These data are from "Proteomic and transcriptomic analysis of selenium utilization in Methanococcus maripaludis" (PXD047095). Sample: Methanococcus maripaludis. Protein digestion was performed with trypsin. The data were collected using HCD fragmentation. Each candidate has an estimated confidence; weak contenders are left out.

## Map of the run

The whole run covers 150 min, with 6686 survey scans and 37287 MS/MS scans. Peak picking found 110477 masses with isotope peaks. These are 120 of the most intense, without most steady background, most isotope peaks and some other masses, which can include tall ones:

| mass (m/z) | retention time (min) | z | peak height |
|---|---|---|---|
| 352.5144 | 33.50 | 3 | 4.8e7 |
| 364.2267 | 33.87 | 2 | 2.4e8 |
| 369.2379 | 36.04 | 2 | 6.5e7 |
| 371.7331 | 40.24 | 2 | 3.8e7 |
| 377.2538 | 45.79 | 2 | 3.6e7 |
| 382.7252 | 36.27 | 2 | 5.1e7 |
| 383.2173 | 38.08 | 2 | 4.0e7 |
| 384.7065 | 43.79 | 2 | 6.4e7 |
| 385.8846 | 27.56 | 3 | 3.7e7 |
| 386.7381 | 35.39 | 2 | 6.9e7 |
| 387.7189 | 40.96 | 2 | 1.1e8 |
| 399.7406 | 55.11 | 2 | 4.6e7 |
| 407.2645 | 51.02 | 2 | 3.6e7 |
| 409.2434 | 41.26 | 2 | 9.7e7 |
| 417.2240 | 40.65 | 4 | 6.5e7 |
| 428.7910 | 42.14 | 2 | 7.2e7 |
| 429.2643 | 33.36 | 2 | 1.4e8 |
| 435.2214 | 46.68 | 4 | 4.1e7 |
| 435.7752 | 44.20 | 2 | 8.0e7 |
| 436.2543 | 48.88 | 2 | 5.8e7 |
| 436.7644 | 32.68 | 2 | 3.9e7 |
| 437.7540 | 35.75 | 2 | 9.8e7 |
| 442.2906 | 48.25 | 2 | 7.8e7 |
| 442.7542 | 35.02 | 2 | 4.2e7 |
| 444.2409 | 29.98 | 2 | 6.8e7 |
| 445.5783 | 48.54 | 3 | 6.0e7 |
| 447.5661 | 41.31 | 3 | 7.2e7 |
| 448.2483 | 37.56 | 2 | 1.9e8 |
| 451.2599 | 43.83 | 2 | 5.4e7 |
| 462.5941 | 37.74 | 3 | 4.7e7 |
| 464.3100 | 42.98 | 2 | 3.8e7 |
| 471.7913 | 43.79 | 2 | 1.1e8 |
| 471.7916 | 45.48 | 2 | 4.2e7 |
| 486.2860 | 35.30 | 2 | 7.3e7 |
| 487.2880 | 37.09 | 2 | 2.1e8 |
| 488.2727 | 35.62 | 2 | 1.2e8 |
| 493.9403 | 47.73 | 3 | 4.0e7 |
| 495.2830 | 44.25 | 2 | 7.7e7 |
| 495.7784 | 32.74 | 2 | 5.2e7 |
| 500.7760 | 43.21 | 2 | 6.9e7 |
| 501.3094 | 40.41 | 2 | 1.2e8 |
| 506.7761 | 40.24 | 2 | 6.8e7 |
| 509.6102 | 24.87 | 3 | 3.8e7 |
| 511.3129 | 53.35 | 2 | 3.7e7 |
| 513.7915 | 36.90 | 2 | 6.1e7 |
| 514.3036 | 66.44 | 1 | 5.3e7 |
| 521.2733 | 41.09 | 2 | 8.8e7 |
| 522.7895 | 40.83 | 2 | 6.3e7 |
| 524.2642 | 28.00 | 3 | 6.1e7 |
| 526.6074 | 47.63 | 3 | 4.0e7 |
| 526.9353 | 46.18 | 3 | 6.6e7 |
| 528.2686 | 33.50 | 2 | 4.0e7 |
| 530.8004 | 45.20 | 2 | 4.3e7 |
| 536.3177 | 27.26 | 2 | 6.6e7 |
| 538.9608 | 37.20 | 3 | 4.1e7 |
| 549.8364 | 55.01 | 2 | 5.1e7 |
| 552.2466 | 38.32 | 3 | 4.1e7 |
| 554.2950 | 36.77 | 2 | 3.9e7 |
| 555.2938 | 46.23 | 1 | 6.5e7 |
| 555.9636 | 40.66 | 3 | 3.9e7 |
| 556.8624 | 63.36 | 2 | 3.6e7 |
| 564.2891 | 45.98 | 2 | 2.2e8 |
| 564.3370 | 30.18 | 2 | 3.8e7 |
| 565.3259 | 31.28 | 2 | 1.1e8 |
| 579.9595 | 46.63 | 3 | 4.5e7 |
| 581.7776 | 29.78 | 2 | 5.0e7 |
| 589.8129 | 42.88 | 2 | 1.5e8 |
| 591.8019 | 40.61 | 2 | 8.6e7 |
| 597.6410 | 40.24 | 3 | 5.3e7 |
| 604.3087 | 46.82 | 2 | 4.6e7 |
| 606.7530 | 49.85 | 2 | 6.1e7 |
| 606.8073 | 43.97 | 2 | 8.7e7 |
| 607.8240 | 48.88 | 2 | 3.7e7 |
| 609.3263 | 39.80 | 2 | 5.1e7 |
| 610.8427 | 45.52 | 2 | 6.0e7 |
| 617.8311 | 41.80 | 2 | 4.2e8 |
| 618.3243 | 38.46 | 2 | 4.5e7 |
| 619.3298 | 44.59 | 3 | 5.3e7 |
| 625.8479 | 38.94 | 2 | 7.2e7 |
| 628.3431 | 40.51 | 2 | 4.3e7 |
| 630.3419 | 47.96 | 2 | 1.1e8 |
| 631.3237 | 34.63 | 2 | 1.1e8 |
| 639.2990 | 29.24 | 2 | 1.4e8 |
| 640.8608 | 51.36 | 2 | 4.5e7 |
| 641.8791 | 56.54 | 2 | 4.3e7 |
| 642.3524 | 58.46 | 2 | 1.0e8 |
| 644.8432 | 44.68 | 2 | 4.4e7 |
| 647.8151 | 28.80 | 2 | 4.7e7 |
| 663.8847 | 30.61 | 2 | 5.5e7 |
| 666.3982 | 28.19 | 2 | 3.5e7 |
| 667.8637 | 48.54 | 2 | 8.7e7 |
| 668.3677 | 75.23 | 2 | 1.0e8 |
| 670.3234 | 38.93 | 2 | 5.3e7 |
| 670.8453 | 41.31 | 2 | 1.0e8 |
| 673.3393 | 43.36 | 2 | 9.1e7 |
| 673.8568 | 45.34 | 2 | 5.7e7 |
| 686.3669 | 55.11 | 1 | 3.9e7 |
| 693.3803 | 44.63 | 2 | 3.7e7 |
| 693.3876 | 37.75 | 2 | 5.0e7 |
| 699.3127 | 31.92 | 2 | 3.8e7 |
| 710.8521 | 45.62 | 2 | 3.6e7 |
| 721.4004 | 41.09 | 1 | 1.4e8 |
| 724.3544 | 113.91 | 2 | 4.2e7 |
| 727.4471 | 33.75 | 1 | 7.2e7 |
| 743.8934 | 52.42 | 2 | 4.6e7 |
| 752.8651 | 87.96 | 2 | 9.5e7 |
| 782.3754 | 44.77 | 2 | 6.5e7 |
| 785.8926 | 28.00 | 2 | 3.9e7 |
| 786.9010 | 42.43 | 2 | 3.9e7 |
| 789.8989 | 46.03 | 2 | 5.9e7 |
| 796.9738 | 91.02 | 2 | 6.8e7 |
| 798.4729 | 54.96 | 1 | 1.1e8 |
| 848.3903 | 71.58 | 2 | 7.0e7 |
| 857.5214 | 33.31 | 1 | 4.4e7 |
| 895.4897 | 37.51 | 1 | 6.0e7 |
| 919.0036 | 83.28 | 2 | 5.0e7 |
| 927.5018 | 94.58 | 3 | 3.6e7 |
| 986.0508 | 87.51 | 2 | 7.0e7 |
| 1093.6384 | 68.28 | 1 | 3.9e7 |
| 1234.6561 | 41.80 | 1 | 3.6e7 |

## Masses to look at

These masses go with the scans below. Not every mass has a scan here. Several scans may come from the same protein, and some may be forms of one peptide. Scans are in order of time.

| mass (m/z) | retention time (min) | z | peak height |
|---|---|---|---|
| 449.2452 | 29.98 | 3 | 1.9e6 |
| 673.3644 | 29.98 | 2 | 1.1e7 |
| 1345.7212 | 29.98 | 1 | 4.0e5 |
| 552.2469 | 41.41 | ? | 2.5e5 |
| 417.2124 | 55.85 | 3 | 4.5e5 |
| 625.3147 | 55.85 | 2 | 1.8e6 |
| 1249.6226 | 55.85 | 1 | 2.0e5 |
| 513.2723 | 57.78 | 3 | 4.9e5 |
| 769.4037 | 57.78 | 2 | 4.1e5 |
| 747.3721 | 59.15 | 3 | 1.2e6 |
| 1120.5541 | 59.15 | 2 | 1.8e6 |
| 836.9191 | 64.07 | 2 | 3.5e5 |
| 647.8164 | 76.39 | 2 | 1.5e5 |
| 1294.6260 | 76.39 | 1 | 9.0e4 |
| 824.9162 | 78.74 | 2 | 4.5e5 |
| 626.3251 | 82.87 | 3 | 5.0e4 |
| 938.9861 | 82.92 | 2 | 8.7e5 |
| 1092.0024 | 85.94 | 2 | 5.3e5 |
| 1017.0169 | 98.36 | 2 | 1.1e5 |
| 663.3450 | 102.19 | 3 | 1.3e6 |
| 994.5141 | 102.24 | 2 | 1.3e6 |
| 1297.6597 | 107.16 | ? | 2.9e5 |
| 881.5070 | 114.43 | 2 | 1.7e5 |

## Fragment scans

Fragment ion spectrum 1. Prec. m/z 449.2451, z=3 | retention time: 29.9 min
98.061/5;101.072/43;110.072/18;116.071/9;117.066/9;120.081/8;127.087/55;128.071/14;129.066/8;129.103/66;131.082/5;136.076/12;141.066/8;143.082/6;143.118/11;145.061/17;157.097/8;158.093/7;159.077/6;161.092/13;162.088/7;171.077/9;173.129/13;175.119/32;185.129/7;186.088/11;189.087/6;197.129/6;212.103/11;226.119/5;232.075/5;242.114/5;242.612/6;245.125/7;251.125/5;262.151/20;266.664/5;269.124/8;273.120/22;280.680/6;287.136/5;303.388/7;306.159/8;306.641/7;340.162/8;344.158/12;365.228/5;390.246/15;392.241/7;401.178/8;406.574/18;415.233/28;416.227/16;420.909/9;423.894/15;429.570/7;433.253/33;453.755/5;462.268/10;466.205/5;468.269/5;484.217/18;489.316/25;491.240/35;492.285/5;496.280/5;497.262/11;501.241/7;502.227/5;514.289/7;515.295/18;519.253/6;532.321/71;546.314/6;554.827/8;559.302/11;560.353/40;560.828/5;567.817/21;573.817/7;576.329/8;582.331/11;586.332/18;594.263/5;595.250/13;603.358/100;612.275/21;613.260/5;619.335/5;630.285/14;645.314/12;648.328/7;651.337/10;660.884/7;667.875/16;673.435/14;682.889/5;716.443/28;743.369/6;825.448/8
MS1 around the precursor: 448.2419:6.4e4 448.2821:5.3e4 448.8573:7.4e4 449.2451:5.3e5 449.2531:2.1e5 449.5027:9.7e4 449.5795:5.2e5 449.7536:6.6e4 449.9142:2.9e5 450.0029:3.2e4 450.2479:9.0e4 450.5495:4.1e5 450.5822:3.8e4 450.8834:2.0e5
Marked peaks: 603.358: y5; 532.321: y4; 101.072: imm. Q; 433.253: y3; 175.119: y1; 716.443: y6; 273.120: b3; 612.275: b7-H2O; 262.151: y2; 586.332: y5-NH3; 515.295: y4-NH3; 484.217: b6-H2O; 145.061: b2; 416.227: y3-NH3; 630.285: b7; 344.158: b4; 117.066: a2; 401.178: b5; 269.124: int GTQ-H2O; 245.125: a3; 158.093: y1-NH3; 743.369: b8; 613.260: b7-NH3; 287.136: int GTQ; 502.227: b6; 266.664: y4++
Peptide candidates:
- SGQAGTQIAVK[Carbamyl]SR	90%
Protein: Digeranylgeranylglycerophospholipid reductase (MMP0388, Q6M083) (or a close relative)

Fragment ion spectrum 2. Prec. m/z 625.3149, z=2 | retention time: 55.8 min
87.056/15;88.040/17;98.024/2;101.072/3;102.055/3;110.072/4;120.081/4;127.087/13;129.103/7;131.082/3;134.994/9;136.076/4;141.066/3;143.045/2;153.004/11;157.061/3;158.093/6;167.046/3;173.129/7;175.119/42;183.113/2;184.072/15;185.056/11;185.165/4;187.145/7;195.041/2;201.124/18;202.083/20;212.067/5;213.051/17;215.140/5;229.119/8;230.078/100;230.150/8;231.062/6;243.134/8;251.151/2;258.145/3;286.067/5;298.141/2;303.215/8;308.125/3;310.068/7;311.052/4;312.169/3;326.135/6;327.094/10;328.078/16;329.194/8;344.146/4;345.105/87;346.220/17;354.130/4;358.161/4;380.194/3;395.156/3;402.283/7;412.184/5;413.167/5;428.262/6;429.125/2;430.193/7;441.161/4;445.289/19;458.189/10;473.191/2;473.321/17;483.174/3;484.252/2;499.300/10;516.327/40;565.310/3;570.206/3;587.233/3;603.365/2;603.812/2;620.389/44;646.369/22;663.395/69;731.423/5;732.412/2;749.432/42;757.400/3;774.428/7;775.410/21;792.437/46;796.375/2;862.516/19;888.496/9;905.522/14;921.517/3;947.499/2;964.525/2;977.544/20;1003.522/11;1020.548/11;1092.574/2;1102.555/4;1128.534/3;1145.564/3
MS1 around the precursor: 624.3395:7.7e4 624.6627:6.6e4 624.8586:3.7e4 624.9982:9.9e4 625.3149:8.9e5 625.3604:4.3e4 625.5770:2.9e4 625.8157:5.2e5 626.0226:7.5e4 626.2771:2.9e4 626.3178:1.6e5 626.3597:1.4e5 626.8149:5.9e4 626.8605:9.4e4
Marked peaks: 230.078: b2; 345.105: b3; 663.395: y5; 792.437: y6; 175.119: y1; 516.327: y4; 646.369: y5-NH3; 775.410: y6-NH3; 202.083: a2; 445.289: y3; 201.124: int DL-CO; 213.051: b2-NH3; 346.220: y2; 88.040: imm. D; 328.078: b3-NH3; 87.056: a1; 905.522: y7; 1020.548: y8; 1003.522: y8-NH3; 327.094: b3-H2O; 458.189: b4; 499.300: y4-NH3; 888.496: y7-NH3; 329.194: y2-NH3; 229.119: int DL; 243.134: int LE; 430.193: a4; 774.428: y6-H2O; 158.093: y1-NH3; 428.262: y3-NH3; 231.062: int DD; 215.140: int LE-CO; 212.067: b2-H2O; 120.081: imm. F; 441.161: b4-NH3; 344.146: int DDL; 358.161: int DLE; 570.206: b5-NH3; 587.233: b5; 102.055: imm. E; 473.191: int DDLE
Peptide candidates:
- NDDLEFAVK[Carbamyl]R	90%
Protein: Replication factor A (HNP96_000315, A0A2L1CD91)

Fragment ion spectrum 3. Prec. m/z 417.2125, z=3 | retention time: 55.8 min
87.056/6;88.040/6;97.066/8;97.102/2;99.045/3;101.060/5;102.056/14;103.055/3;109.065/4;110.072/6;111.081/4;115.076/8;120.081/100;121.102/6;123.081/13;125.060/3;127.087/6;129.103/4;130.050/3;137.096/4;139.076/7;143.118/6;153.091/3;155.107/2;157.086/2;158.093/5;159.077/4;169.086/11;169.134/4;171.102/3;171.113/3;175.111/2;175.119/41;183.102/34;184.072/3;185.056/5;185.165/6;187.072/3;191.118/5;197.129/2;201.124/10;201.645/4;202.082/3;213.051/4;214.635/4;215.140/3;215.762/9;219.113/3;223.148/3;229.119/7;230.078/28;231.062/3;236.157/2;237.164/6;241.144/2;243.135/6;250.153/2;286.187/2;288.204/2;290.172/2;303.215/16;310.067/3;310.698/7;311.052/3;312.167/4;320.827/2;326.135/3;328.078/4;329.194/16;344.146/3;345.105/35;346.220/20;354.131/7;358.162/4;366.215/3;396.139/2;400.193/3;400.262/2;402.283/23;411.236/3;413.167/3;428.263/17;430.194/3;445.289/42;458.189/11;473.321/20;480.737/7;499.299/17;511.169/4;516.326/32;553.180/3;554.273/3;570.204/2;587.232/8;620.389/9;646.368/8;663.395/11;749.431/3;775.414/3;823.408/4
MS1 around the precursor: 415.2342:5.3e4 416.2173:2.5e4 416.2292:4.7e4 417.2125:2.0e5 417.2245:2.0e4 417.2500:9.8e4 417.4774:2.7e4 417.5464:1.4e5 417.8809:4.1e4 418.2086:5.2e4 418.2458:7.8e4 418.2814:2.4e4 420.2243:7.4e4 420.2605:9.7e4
The same neutral mass as scan 2, at another charge and at about the same time. Shared peaks include scan 2's b3, b4, b5, y1, y2, y3, y4 and y5.
Marked peaks: 120.081: imm. F; 445.289: y3; 175.119: y1; 345.105: b3; 516.326: y4; 230.078: b2; 346.220: y2; 428.263: y3-NH3; 499.299: y4-NH3; 329.194: y2-NH3; 102.056: imm. E; 663.395: y5; 458.189: b4; 201.124: int DL-CO; 646.368: y5-NH3; 587.232: b5; 229.119: int DL; 88.040: imm. D; 143.118: int AV-CO; 243.135: int LE; 87.056: a1; 191.118: int FA-CO; 158.093: y1-NH3; 213.051: b2-NH3; 358.162: int DLE; 214.635: y3-NH3++; 328.078: b3-NH3; 219.113: int FA; 775.414: y6-NH3; 223.148: y3++; 171.113: int AV; 231.062: int DD; 215.140: int LE-CO; 430.194: a4; 202.082: a2; 344.146: int DDL; 250.153: y4-NH3++; 570.204: b5-NH3
Peptide candidates:
- NDDLEFAVK[Carbamyl]R	90%
Protein: Replication factor A (HNP96_000315, A0A2L1CD91)

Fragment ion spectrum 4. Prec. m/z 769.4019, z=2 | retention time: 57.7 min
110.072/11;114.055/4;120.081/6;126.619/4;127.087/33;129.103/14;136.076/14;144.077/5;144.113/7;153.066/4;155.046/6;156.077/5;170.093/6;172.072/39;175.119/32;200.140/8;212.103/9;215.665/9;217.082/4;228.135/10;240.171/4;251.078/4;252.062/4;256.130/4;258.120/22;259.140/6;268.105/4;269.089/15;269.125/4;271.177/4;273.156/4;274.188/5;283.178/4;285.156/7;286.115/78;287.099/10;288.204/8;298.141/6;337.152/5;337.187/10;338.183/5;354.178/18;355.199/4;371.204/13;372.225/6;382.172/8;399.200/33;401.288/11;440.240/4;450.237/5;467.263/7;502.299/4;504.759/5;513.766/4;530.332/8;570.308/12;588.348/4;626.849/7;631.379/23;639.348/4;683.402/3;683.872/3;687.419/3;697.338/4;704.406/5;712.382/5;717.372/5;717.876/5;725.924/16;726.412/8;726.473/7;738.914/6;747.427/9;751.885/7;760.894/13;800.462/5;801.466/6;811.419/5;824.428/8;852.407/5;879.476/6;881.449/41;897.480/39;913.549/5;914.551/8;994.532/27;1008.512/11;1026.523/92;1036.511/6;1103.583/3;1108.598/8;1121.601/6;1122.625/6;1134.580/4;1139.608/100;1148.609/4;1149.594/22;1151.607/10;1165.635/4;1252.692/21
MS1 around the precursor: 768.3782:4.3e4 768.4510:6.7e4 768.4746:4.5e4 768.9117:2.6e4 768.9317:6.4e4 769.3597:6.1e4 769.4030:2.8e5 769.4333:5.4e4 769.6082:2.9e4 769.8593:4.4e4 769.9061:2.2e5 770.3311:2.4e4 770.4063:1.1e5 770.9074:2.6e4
Marked peaks: 1139.608: y9; 1026.523: y8; 286.115: b3; 172.072: b2; 897.480: y7; 399.200: b4; 175.119: y1; 631.379: y5; 258.120: a3; 1252.692: y10; 269.089: b3-NH3; 371.204: a4; 760.894: parent-NH3++; 570.308: y9++; 110.072: imm. H; 1008.512: y8-H2O; 401.288: y3; 228.135: int NI; 382.172: b4-NH3; 288.204: y2; 200.140: int NI-CO; 530.332: y4; 285.156: int GNI; 626.849: y10++; 879.476: y7-H2O; 1121.601: y9-H2O; 155.046: b2-NH3; 504.759: y8-H2O++; 712.382: y12++; 144.077: a2; 513.766: y8++; 268.105: b3-H2O; 440.240: y7-H2O++; 271.177: y2-NH3; 683.872: y11++
Peptide candidates:
- NGNIIEEHTEILR	99%
Protein: S-layer protein (TIGR01564 family) (HNP94_001249, A0A2L1C8X5)

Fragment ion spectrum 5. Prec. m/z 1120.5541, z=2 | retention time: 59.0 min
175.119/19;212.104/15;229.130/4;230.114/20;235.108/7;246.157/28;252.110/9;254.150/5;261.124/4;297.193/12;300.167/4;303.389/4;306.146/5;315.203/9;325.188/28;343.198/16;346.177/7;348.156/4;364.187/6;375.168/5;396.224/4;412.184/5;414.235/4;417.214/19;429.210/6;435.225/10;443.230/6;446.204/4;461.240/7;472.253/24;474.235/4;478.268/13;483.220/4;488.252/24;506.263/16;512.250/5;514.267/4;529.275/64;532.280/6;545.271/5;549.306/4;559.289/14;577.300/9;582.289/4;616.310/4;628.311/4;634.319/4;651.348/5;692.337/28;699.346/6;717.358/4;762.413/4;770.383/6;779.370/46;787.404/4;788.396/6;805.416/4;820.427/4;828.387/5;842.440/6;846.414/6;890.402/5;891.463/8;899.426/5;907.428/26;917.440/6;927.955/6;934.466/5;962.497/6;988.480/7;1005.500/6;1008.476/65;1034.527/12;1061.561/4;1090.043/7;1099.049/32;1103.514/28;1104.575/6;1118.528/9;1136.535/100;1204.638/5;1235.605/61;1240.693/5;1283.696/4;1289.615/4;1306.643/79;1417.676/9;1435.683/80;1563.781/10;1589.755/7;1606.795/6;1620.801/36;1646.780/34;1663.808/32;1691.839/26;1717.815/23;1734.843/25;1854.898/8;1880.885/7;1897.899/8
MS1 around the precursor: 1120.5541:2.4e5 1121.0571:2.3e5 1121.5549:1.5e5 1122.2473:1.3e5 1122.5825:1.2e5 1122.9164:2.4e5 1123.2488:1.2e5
Marked peaks: 1136.535: y10; 1435.683: y13; 1306.643: y12; 1008.476: y9; 529.275: y5; 1235.605: y11; 779.370: y7; 1646.780: y15-NH3; 1663.808: y15; 692.337: y6; 325.188: b4-H2O; 246.157: y2; 907.428: y8; 1734.843: y16; 472.253: y4; 488.252: b5-H2O; 1717.815: y16-NH3; 230.114: b3; 175.119: y1; 506.263: b5; 343.198: b4; 212.104: b3-H2O; 559.289: b6-H2O; 478.268: a5; 435.225: int ASLY; 577.300: b6; 1417.676: y13-H2O; 315.203: a4; 1118.528: y10-H2O; 1897.899: y17; 346.177: int SLY-H2O; 1880.885: y17-NH3; 1589.755: y14-NH3; 235.108: int YA; 988.480: b10-NH3; 364.187: int SLY; 1606.795: y14; 1005.500: b10; 917.440: b9-NH3; 788.396: b8-NH3; 429.210: int AGK[Carbamyl]E; 1104.575: b11; 890.402: y8-NH3; 934.466: b9; 512.250: y5-NH3; 805.416: b8; 549.306: a6; 616.310: b7-H2O; 634.319: b7; 787.404: b8-H2O; 300.167: int AGK[Carbamyl]; 1289.615: y12-NH3; 229.130: y2-NH3
Peptide candidates:
- AASLYAGK[Carbamyl]EAVQTQSYGPEAR	90%
Protein: 2-oxoacid:ferredoxin oxidoreductase subunit gamma (H0S71_03260, A0A7J9NSJ0)

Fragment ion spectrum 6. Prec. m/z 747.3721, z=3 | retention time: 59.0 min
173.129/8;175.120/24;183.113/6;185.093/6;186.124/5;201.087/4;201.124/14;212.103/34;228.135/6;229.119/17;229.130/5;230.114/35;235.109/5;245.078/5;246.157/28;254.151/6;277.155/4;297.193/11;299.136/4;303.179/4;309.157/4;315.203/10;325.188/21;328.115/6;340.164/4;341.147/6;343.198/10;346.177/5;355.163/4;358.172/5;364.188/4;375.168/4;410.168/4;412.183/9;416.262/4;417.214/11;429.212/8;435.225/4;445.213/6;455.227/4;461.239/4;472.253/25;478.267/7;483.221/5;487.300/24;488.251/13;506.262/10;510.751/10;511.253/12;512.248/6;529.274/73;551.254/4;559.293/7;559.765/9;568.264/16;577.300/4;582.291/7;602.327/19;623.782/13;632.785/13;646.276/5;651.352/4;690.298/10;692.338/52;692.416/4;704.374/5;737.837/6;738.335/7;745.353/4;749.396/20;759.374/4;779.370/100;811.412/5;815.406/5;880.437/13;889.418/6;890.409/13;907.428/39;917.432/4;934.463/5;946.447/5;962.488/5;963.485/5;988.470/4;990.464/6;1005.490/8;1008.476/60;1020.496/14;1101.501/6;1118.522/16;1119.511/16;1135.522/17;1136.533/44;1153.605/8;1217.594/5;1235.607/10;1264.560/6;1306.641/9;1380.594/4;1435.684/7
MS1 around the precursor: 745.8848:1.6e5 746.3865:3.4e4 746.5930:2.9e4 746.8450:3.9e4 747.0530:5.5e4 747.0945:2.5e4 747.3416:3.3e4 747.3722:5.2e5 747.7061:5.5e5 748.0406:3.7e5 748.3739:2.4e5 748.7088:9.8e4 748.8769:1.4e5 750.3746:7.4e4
The same neutral mass as scan 5, in a different charge state and at about the same time. Recurring here: scan 5's y6, y7, y8, y9, y10, y11, y12 and y13.
Marked peaks: 779.370: y7; 529.274: y5; 1008.476: y9; 692.338: y6; 1136.533: y10; 907.428: y8; 230.114: b3; 212.103: b3-H2O; 246.157: y2; 472.253: y4; 175.120: y1; 325.188: b4-H2O; 1119.511: y10-NH3; 1118.522: y10-H2O; 201.124: int SL; 488.251: b5-H2O; 890.409: y8-NH3; 1235.607: y11; 315.203: a4; 343.198: b4; 506.262: b5; 559.765: y10-H2O++; 1306.641: y12; 173.129: int SL-CO; 429.212: int AGK[Carbamyl]E; 1435.684: y13; 478.267: a5; 559.293: b6-H2O; 228.135: int VQ; 889.418: y8-H2O; 183.113: int SL-H2O; 445.213: y8-H2O++; 990.464: y9-H2O; 512.248: y5-NH3; 934.463: b9; 229.130: y2-NH3; 346.177: int SLY-H2O; 235.109: int YA; 358.172: y3-NH3; 1217.594: y11-H2O; 435.225: int ASLY; 988.470: b10-NH3; 917.432: b9-NH3; 577.300: b6; 355.163: int GPEA; 277.155: int LY; 455.227: y4-NH3; 201.087: int EA; 364.188: int SLY
Peptide candidates:
- AASLYAGK[Carbamyl]EAVQTQSYGPEAR	90%
Protein: 2-oxoacid:ferredoxin oxidoreductase subunit gamma (H0S71_03260, A0A7J9NSJ0)

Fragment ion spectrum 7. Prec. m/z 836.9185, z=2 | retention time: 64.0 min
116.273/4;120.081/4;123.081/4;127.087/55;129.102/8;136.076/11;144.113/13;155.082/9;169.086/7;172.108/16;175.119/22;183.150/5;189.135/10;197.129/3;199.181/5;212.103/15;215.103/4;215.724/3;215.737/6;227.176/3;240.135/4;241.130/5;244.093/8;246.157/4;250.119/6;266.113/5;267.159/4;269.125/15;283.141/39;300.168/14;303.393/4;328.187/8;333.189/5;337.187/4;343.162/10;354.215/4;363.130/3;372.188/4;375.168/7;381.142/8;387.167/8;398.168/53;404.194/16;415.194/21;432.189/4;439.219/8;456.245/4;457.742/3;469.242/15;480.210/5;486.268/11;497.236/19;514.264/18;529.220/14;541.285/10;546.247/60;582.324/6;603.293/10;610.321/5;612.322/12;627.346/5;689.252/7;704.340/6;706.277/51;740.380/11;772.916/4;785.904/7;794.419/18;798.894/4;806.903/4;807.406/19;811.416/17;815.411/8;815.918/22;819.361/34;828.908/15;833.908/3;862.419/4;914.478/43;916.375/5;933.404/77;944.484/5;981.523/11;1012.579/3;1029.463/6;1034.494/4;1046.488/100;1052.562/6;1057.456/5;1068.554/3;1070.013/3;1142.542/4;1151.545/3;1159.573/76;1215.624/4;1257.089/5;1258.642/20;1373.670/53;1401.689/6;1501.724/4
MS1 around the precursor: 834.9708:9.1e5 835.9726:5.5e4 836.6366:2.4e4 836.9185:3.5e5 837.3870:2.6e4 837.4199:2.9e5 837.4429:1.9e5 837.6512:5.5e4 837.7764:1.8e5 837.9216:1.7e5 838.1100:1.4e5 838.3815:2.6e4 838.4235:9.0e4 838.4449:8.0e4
Marked peaks: 1046.488: y8; 933.404: y7; 1159.573: y9; 546.247: y4; 398.168: b3-NH3; 1373.670: y11; 706.277: y5; 283.141: b2-NH3; 819.361: y6; 175.119: y1; 415.194: b3; 1258.642: y10; 497.236: b4-NH3; 514.264: b4; 212.103: int PN; 300.168: b2; 529.220: y4-NH3; 144.113: a1; 486.268: a4; 343.162: int QDV; 244.093: int QD; 328.187: int DVI; 689.252: y5-NH3; 1029.463: y8-NH3; 199.181: int IL-CO; 610.321: b5-NH3; 627.346: b5; 916.375: y7-NH3; 1142.542: y9-NH3; 456.245: int QDVI; 215.103: int DV; 1501.724: y12; 227.176: int IL
Peptide candidates:
- K[Carbamyl]QDVILNLC[Carbamidomethyl]PNC[Carbamidomethyl]R	85%
Protein: Replication factor A (HNP96_000315, A0A2L1CD91)

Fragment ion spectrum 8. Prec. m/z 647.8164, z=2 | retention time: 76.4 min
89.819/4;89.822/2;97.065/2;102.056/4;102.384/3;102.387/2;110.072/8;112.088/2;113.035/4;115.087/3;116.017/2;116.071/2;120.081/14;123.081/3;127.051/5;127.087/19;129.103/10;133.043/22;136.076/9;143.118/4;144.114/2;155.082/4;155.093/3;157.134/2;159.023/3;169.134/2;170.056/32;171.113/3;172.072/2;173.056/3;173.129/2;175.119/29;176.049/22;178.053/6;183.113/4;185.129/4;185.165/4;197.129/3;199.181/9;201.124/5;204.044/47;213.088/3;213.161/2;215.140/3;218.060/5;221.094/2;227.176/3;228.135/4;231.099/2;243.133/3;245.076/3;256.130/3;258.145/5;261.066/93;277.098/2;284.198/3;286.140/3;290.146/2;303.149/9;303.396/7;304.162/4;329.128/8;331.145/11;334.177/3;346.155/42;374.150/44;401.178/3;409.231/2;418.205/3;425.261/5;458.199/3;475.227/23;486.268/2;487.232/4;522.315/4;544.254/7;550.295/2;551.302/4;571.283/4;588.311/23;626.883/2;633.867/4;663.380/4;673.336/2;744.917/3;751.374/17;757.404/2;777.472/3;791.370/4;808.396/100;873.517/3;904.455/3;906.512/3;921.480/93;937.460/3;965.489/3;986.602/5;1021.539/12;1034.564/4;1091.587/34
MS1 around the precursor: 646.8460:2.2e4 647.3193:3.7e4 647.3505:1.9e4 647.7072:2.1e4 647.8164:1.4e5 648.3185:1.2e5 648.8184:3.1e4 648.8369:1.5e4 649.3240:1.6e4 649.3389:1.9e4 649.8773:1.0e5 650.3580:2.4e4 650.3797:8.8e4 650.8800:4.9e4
Marked peaks: 808.396: y7; 261.066: b2; 921.480: y8; 204.044: b1; 374.150: b3; 346.155: a3; 1091.587: y10; 175.119: y1; 475.227: y4; 588.311: y5; 176.049: a1; 133.043: imm. C(cam); 751.374: y6; 136.076: imm. Y; 199.181: int II-CO; 544.254: b5; 1034.564: y9; 143.118: int GI-CO; 487.232: b4; 571.283: y5-NH3; 304.162: y2; 791.370: y7-NH3; 102.056: imm. E; 458.199: y4-NH3; 284.198: int GII; 171.113: int GI; 227.176: int II; 418.205: y3; 904.455: y8-NH3; 401.178: y3-NH3; 334.177: int IGY; 172.072: int GN; 112.088: imm. R-NH3; 221.094: int GY
Peptide candidates:
- [Carbamyl]-C[Carbamidomethyl]GIIGYIGNER	90%
Protein: Glutamine--fructose-6-phosphate aminotransferase [isomerizing] (glmS, A6VHU4)

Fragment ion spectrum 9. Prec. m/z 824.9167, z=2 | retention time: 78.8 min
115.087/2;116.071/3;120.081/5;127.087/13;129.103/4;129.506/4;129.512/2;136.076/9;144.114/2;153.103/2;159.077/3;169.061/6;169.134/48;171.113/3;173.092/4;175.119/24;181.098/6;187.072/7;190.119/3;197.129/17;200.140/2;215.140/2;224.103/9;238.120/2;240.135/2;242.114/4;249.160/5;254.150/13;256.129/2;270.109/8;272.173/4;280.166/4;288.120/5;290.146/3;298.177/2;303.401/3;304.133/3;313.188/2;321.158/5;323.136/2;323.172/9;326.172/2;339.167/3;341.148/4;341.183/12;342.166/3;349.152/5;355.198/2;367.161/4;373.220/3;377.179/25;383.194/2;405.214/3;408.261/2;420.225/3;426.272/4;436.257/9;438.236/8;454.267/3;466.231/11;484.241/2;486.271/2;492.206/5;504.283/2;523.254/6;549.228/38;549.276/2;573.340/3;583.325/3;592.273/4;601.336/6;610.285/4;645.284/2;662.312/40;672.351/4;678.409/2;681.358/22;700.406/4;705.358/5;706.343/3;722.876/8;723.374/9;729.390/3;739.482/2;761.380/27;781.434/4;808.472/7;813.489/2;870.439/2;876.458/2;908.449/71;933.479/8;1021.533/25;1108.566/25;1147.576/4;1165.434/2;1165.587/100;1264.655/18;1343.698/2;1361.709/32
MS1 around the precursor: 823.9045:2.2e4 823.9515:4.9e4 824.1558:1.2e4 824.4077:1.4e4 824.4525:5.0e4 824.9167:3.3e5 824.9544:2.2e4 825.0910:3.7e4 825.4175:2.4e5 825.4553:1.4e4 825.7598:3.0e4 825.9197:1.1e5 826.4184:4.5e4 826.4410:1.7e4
Marked peaks: 1165.587: y11; 908.449: y8; 169.134: int PV-CO; 662.312: y6; 549.228: y5; 1361.709: y13; 761.380: y7; 377.179: y3; 1108.566: y10; 1021.533: y9; 175.119: y1; 681.358: y13++; 1264.655: y12; 197.129: int PV; 254.150: int PVG; 341.183: int PVGS; 466.231: b5-H2O; 723.374: b8-H2O; 270.109: b3-H2O; 722.876: y14-H2O++; 187.072: b2; 601.336: int PVGSIF; 523.254: b6-H2O; 169.061: b2-H2O; 288.120: b3; 120.081: imm. F; 492.206: y4; 610.285: b7-H2O; 367.161: b4-H2O; 1147.576: y11-H2O; 672.351: y13-H2O++; 280.166: int TPV-H2O; 454.267: int PVGSI; 171.113: int IG; 290.146: y2; 159.077: a2; 405.214: int GSIF; 355.198: int GTPV; 645.284: y6-NH3; 298.177: int TPV; 484.241: b5; 1343.698: y13-H2O; 870.439: b9-H2O; 238.120: int GTP-H2O; 256.129: int GTP
Peptide candidates:
- EGTPVGSIFVIGDSDR	99%
Protein: Diadenylate cyclase (disA, A0A2L1CBQ1)

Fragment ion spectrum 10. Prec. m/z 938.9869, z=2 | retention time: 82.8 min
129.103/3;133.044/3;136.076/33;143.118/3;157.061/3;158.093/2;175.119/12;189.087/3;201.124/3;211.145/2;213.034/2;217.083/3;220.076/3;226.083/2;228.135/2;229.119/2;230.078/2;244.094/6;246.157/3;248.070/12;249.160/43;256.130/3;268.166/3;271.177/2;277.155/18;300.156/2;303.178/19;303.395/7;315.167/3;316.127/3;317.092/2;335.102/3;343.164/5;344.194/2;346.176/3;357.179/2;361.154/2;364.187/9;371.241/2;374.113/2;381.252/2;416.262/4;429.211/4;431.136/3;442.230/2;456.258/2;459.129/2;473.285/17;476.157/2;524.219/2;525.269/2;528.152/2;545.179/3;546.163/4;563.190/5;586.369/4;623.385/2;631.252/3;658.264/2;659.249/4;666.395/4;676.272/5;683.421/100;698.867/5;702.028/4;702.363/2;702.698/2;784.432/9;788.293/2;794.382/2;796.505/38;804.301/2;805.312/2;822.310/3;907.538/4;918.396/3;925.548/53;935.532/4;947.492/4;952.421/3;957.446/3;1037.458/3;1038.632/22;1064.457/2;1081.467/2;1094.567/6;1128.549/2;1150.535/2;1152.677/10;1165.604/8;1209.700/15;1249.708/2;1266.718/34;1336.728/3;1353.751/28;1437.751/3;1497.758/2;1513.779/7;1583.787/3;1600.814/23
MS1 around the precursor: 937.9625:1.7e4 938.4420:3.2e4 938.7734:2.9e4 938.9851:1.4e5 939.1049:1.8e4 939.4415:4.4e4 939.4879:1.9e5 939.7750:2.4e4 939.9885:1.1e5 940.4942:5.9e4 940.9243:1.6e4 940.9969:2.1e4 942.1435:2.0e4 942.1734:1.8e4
Marked peaks: 683.421: y7; 925.548: y9; 249.160: a2; 796.505: y8; 1266.718: y13; 136.076: imm. Y; 1353.751: y14; 1600.814: y16; 1038.632: y10; 303.178: y3; 277.155: b2; 473.285: y5; 1209.700: y12; 175.119: y1; 248.070: int SC[Carbamidomethyl]; 1152.677: y11; 364.187: b3; 1513.779: y15; 907.538: y9-H2O; 586.369: y6; 416.262: y4; 666.395: y7-NH3; 1336.728: y14-NH3; 316.127: int SGGN; 246.157: y2; 201.124: int IS; 220.076: int SC[Carbamidomethyl]-CO; 952.421: b9; 1583.787: y16-NH3; 822.310: b8-NH3; 346.176: b3-H2O; 335.102: int SC[Carbamidomethyl]S; 268.166: int PLG; 133.044: imm. C(cam); 158.093: y1-NH3; 317.092: int SC[Carbamidomethyl]S-H2O; 211.145: int LP; 228.135: int NI; 361.154: int ISC[Carbamidomethyl]; 1081.467: b10; 456.258: y5-NH3; 357.179: int NIE; 381.252: int LPLG; 524.219: b4
Peptide candidates:
- YISC[Carbamidomethyl]SGGNIELPLGLGAR	99%
Protein: Diadenylate cyclase (disA, A0A2L1CBQ1)

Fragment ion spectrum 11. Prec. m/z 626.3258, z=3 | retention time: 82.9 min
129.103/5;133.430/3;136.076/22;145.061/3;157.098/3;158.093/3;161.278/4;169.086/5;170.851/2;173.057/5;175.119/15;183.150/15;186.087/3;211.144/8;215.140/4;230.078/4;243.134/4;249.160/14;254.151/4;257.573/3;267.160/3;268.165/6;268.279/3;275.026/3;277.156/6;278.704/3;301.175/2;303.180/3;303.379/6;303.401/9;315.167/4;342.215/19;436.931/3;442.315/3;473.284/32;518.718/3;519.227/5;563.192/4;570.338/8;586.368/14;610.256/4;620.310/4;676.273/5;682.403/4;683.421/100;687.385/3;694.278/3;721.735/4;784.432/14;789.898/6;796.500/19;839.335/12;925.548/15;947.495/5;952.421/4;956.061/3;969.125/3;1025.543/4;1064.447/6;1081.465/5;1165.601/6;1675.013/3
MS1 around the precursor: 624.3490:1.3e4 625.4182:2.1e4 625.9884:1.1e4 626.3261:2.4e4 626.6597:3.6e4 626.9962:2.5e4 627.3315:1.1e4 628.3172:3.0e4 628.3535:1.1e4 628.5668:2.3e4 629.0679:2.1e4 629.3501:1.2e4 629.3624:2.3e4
The same neutral mass as scan 10, at another charge and at about the same time. The peaks in common include scan 10's b10, y1, y3, y5, y6, y7, y8 and y9.
Marked peaks: 683.421: y7; 473.284: y5; 136.076: imm. Y; 342.215: y7++; 796.500: y8; 925.548: y9; 175.119: y1; 183.150: int LP-CO; 249.160: a2; 586.368: y6; 839.335: b8; 211.144: int LP; 277.156: b2; 268.165: int PLG; 1064.447: b10-NH3; 1081.465: b10; 952.421: b9; 243.134: int IE; 215.140: int IE-CO; 145.061: int SG; 158.093: y1-NH3; 303.180: y3
Peptide candidates:
- YISC[Carbamidomethyl]SGGNIELPLGLGAR	99%
Protein: Diadenylate cyclase (disA, A0A2L1CBQ1)

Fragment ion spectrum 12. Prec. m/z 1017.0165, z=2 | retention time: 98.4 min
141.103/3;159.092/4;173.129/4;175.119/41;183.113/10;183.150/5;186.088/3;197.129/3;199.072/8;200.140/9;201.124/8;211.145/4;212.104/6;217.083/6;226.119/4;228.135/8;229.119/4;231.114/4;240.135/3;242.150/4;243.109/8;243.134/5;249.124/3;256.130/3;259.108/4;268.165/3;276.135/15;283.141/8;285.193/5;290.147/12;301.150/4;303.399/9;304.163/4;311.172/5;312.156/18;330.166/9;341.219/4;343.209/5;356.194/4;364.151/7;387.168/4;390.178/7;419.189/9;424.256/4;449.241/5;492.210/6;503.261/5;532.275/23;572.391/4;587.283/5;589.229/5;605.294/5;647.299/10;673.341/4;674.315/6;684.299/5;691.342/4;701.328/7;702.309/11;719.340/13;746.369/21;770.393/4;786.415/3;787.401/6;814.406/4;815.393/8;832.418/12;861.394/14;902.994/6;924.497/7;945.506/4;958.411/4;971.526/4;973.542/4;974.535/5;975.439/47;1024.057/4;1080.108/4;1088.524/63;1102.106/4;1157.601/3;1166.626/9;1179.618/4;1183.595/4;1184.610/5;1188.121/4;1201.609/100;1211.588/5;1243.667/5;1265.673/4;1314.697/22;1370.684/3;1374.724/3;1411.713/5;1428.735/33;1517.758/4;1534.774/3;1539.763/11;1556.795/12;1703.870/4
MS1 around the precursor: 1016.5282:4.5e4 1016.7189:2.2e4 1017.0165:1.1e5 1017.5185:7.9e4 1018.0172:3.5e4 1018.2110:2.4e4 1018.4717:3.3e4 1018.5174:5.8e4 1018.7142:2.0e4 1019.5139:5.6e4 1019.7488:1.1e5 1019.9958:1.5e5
Marked peaks: 1201.609: y10; 1088.524: y9; 975.439: y8; 175.119: y1; 1428.735: y12; 532.275: y4; 1314.697: y11; 746.369: y6; 312.156: b3-H2O; 276.135: int FQ; 861.394: y7; 719.340: b6; 832.418: b7; 1556.795: y13; 290.147: y2; 702.309: b6-NH3; 1539.763: y13-NH3; 183.113: b2-H2O; 647.299: y5; 330.166: b3; 419.189: y3; 200.140: int NI-CO; 201.124: b2; 815.393: b7-NH3; 243.109: int QN; 199.072: int SE-H2O; 228.135: int NI; 390.178: int FQN; 364.151: int SEF; 701.328: b6-H2O; 217.083: int SE; 492.210: int SEFQ; 605.294: b5; 587.283: b5-H2O; 1411.713: y12-NH3; 503.261: int FQNI; 243.134: int LE; 341.219: int NIL; 173.129: a2; 356.194: int QNI; 958.411: y8-NH3; 1703.870: y14; 229.119: int DL; 814.406: b7-H2O; 691.342: a6; 945.506: b8; 770.393: y13-NH3++; 1183.595: y10-H2O
Peptide candidates:
- ISEFQNILLNDVDLEDR	99%
Protein: Tyrosine recombinase XerD (xerD_3, A0A2L1C9T1)

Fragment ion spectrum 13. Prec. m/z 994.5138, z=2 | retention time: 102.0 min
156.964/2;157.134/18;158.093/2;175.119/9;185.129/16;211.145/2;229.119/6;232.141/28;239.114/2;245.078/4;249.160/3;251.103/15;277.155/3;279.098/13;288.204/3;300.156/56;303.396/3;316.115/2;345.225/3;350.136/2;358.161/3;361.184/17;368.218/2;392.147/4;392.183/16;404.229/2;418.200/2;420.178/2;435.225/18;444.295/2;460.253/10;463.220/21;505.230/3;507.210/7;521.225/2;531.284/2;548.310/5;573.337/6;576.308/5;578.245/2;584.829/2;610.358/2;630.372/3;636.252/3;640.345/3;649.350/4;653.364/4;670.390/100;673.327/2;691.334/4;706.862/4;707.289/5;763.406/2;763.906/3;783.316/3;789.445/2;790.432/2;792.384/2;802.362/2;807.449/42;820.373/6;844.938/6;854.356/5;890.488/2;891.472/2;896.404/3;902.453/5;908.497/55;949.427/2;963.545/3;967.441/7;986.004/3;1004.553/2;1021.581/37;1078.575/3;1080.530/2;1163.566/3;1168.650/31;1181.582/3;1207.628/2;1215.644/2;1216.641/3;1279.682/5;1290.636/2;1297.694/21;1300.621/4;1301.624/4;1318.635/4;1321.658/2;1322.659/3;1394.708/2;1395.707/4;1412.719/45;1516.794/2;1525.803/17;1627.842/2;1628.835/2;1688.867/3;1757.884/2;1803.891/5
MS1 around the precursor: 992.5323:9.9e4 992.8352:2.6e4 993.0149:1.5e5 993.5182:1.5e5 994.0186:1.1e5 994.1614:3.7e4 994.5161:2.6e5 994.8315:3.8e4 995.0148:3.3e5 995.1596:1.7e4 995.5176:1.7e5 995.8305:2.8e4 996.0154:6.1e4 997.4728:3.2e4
Marked peaks: 670.390: y6; 300.156: b3; 908.497: y8; 1412.719: y12; 807.449: y7; 1021.581: y9; 1168.650: y10; 232.141: y2; 1297.694: y11; 463.220: b4; 157.134: a2; 435.225: a4; 361.184: y3; 1525.803: y13; 392.183: int IDY; 185.129: b2; 251.103: int DY-CO; 279.098: int DY; 460.253: y4; 175.119: y1; 507.210: int DYLD; 967.441: b8; 844.938: y14++; 820.373: b7; 573.337: y5; 229.119: int ID; 902.453: y15++; 548.310: a5; 1803.891: y15; 576.308: b5; 1279.682: y11-H2O; 1318.635: b11; 706.862: y12++; 649.350: y11++; 392.147: int DEF; 691.334: b6; 653.364: y6-NH3; 1301.624: b11-H2O isotope; 1300.621: b11-H2O; 245.078: int DE; 986.004: parent-NH3++; 1688.867: y14; 249.160: int YL-CO; 763.906: y13++ isotope; 277.155: int YL; 640.345: y11-H2O++; 358.161: int LDE; 1181.582: b10; 1163.566: b10-H2O; 505.230: int LDEF; 763.406: y13++; 1394.708: y12-H2O; 1628.835: b14 isotope; 789.445: y7-H2O; 584.829: y10++; 521.225: int YLDE; 1080.530: b9; 673.327: b6-H2O; 239.114: int TH; 792.384: a7; 949.427: b8-H2O; 158.093: y1-NH3; 802.362: b7-H2O; 890.488: y8-H2O; 211.145: int PL; 1290.636: a11; 1004.553: y9-NH3; 891.472: y8-NH3; 1627.842: b14
Peptide candidates:
- AIDYLDEFLTHPLVEGR	99%
Protein: Digeranylgeranylglycerophospholipid reductase (MMP0388, Q6M083)

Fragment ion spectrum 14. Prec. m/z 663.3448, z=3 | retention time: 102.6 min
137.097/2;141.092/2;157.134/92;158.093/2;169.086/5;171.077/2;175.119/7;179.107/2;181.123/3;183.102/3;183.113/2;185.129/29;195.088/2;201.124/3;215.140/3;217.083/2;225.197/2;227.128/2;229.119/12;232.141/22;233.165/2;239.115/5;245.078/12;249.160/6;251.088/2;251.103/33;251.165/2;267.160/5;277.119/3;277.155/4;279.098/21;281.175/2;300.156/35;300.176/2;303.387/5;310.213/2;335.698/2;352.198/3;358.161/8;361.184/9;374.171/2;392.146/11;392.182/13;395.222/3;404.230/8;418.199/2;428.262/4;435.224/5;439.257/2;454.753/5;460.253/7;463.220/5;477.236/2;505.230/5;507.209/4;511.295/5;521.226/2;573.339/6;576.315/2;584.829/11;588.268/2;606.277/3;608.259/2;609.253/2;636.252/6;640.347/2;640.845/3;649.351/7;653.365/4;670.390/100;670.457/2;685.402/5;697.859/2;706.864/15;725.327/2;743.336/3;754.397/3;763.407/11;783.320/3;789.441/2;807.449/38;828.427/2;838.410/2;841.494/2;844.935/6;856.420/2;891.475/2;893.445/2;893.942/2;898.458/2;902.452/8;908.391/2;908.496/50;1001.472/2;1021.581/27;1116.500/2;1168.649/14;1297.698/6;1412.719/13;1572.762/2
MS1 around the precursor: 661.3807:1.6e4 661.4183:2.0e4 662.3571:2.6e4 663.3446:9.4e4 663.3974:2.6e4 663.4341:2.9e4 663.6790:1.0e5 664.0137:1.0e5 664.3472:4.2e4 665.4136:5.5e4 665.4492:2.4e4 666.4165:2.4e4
The same neutral mass as scan 13, in a different charge state. Shared peaks include scan 13's y10++, y11, y11++, y12, y12++, y13++, y14++ and y15++.
Marked peaks: 670.390: y6; 157.134: a2; 908.496: y8; 807.449: y7; 300.156: b3; 251.103: int DY-CO; 185.129: b2; 1021.581: y9; 232.141: y2; 279.098: int DY; 706.864: y12++; 1168.649: y10; 1412.719: y12; 392.182: int IDY; 229.119: int ID; 245.078: int DE; 763.407: y13++; 584.829: y10++; 392.146: int DEF; 361.184: y3; 902.452: y15++; 358.161: int LDE; 404.230: y7++; 649.351: y11++; 175.119: y1; 460.253: y4; 844.935: y14++; 1297.698: y11; 573.339: y5; 249.160: int YL-CO; 505.230: int LDEF; 511.295: y9++; 435.224: a4; 454.753: y8++; 239.115: int TH; 463.220: b4; 507.209: int DYLD; 277.155: int YL; 653.365: y6-NH3; 395.222: y7-H2O++; 352.198: int LTH; 640.845: y11-H2O++ isotope; 754.397: y13-H2O++; 215.140: int LT; 277.119: int EF; 201.124: int ID-CO; 217.083: int DE-CO; 521.226: int YLDE; 893.942: y15-NH3++; 158.093: y1-NH3; 640.347: y11-H2O++; 335.698: y6++; 439.257: int PLVE; 789.441: y7-H2O; 893.445: y15-H2O++; 310.213: int PLV; 697.859: y12-H2O++; 576.315: y10-NH3++; 898.458: b16-H2O++; 891.475: y8-NH3
Peptide candidates:
- AIDYLDEFLTHPLVEGR	99%
Protein: Digeranylgeranylglycerophospholipid reductase (MMP0388, Q6M083)

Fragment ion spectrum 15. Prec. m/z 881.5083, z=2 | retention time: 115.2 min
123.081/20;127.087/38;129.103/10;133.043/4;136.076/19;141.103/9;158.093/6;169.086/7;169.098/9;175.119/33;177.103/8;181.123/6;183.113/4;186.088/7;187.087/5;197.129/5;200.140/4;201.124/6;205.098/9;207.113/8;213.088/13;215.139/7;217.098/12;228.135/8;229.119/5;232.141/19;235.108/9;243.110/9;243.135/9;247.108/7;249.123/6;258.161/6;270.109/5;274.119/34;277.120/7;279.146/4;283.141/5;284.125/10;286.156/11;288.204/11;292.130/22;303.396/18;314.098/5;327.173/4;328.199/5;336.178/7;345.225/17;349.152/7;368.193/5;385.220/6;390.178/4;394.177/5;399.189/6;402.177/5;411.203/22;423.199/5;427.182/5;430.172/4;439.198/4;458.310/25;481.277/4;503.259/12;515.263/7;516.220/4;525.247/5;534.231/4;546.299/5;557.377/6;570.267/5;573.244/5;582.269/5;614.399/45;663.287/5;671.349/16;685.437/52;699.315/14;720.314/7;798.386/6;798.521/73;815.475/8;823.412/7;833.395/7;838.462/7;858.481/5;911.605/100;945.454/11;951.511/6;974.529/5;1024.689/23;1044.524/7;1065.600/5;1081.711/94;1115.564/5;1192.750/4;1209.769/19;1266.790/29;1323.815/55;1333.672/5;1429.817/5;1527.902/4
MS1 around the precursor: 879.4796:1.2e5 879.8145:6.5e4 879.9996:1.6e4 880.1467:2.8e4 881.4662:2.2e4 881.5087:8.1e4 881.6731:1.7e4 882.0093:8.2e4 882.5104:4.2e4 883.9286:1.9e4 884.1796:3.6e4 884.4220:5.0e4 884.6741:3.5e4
Marked peaks: 911.605: y9; 1081.711: y11; 798.521: y8; 1323.815: y14; 685.437: y7; 614.399: y6; 274.119: b3-H2O; 175.119: y1; 1266.790: y13; 458.310: y4; 1024.689: y10; 411.203: a4; 292.130: b3; 1209.769: y12; 232.141: y2; 345.225: y3; 217.098: b2-H2O; 243.110: int GGQ; 235.108: b2; 205.098: int GF; 177.103: int GF-CO; 228.135: int AGV; 207.113: a2; 349.152: int SGFG; 833.395: b9-H2O; 186.088: int GQ; 720.314: b8-H2O; 158.093: y1-NH3; 557.377: y5; 663.287: b7-H2O; 328.199: y3-NH3; 390.178: int FGGQ; 1527.902: y16; 439.198: b4; 1192.750: y12-NH3
Peptide candidates:
- FSGFGGQGIILAGVILGR	99%
Protein: 2-oxoacid:ferredoxin oxidoreductase subunit gamma (H0S71_03260, A0A7J9NSJ0)

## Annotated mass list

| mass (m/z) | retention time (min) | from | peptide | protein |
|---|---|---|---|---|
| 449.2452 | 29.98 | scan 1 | SGQAGTQIAVK[Carbamyl]SR | MMP0388 (or a close relative) |
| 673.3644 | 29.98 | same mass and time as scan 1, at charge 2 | SGQAGTQIAVK[Carbamyl]SR | MMP0388 (or a close relative) |
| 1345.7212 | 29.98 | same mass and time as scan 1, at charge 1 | SGQAGTQIAVK[Carbamyl]SR | MMP0388 (or a close relative) |
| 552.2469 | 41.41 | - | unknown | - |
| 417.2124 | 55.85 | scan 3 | NDDLEFAVK[Carbamyl]R | Replication factor A (A0A2L1CD91) |
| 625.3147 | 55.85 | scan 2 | NDDLEFAVK[Carbamyl]R | Replication factor A (A0A2L1CD91) |
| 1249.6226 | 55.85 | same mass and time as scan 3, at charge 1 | NDDLEFAVK[Carbamyl]R | Replication factor A (A0A2L1CD91) |
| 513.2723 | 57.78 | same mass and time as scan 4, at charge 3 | NGNIIEEHTEILR | S-layer protein (TIGR01564 family) (A0A2L1C8X5) |
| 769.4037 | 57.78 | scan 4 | NGNIIEEHTEILR | S-layer protein (TIGR01564 family) (A0A2L1C8X5) |
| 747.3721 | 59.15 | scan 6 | AASLYAGK[Carbamyl]EAVQTQSYGPEAR | 2-oxoacid:ferredoxin oxidoreductase subunit gamma (A0A7J9NSJ0) |
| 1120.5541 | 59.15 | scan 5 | AASLYAGK[Carbamyl]EAVQTQSYGPEAR | 2-oxoacid:ferredoxin oxidoreductase subunit gamma (A0A7J9NSJ0) |
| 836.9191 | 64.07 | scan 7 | K[Carbamyl]QDVILNLC[Carbamidomethyl]PNC[Carbamidomethyl]R | Replication factor A (A0A2L1CD91) |
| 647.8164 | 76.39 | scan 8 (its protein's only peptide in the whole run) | [Carbamyl]-C[Carbamidomethyl]GIIGYIGNER | glmS (rests on one peptide) |
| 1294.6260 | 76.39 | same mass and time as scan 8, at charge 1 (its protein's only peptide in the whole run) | [Carbamyl]-C[Carbamidomethyl]GIIGYIGNER | glmS (rests on one peptide) |
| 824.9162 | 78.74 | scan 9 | EGTPVGSIFVIGDSDR | disA |
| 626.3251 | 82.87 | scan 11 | YISC[Carbamidomethyl]SGGNIELPLGLGAR | disA |
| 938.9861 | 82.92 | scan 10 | YISC[Carbamidomethyl]SGGNIELPLGLGAR | disA |
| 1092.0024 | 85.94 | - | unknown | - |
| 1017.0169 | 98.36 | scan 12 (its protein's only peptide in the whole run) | ISEFQNILLNDVDLEDR | Tyrosine recombinase XerD (A0A2L1C9T1) (rests on one peptide) |
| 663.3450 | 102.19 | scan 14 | AIDYLDEFLTHPLVEGR | MMP0388 |
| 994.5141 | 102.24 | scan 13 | AIDYLDEFLTHPLVEGR | MMP0388 |
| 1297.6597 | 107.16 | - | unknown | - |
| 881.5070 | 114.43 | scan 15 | FSGFGGQGIILAGVILGR | 2-oxoacid:ferredoxin oxidoreductase subunit gamma (A0A7J9NSJ0) |

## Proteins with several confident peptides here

- Scans 1, 13 and 14: 2 peptides of Digeranylgeranylglycerophospholipid reductase (MMP0388, Q6M083). These scans cover residues 109-121 and 229-245 of its 390 residues. 1 of the peptides could also come from a close relative.
- Scans 2, 3 and 7: 2 peptides of Replication factor A (HNP96_000315, A0A2L1CD91). These scans cover residues 522-534 and 617-626 of its 642 residues.
- Scans 5, 6 and 15: 2 peptides of 2-oxoacid:ferredoxin oxidoreductase subunit gamma (H0S71_03260, A0A7J9NSJ0). These scans cover residues 7-45 of its 177 residues.
- Scans 9, 10 and 11: 2 peptides of Diadenylate cyclase (disA, A0A2L1CBQ1). These scans cover residues 177-192 and 245-262 of its 312 residues.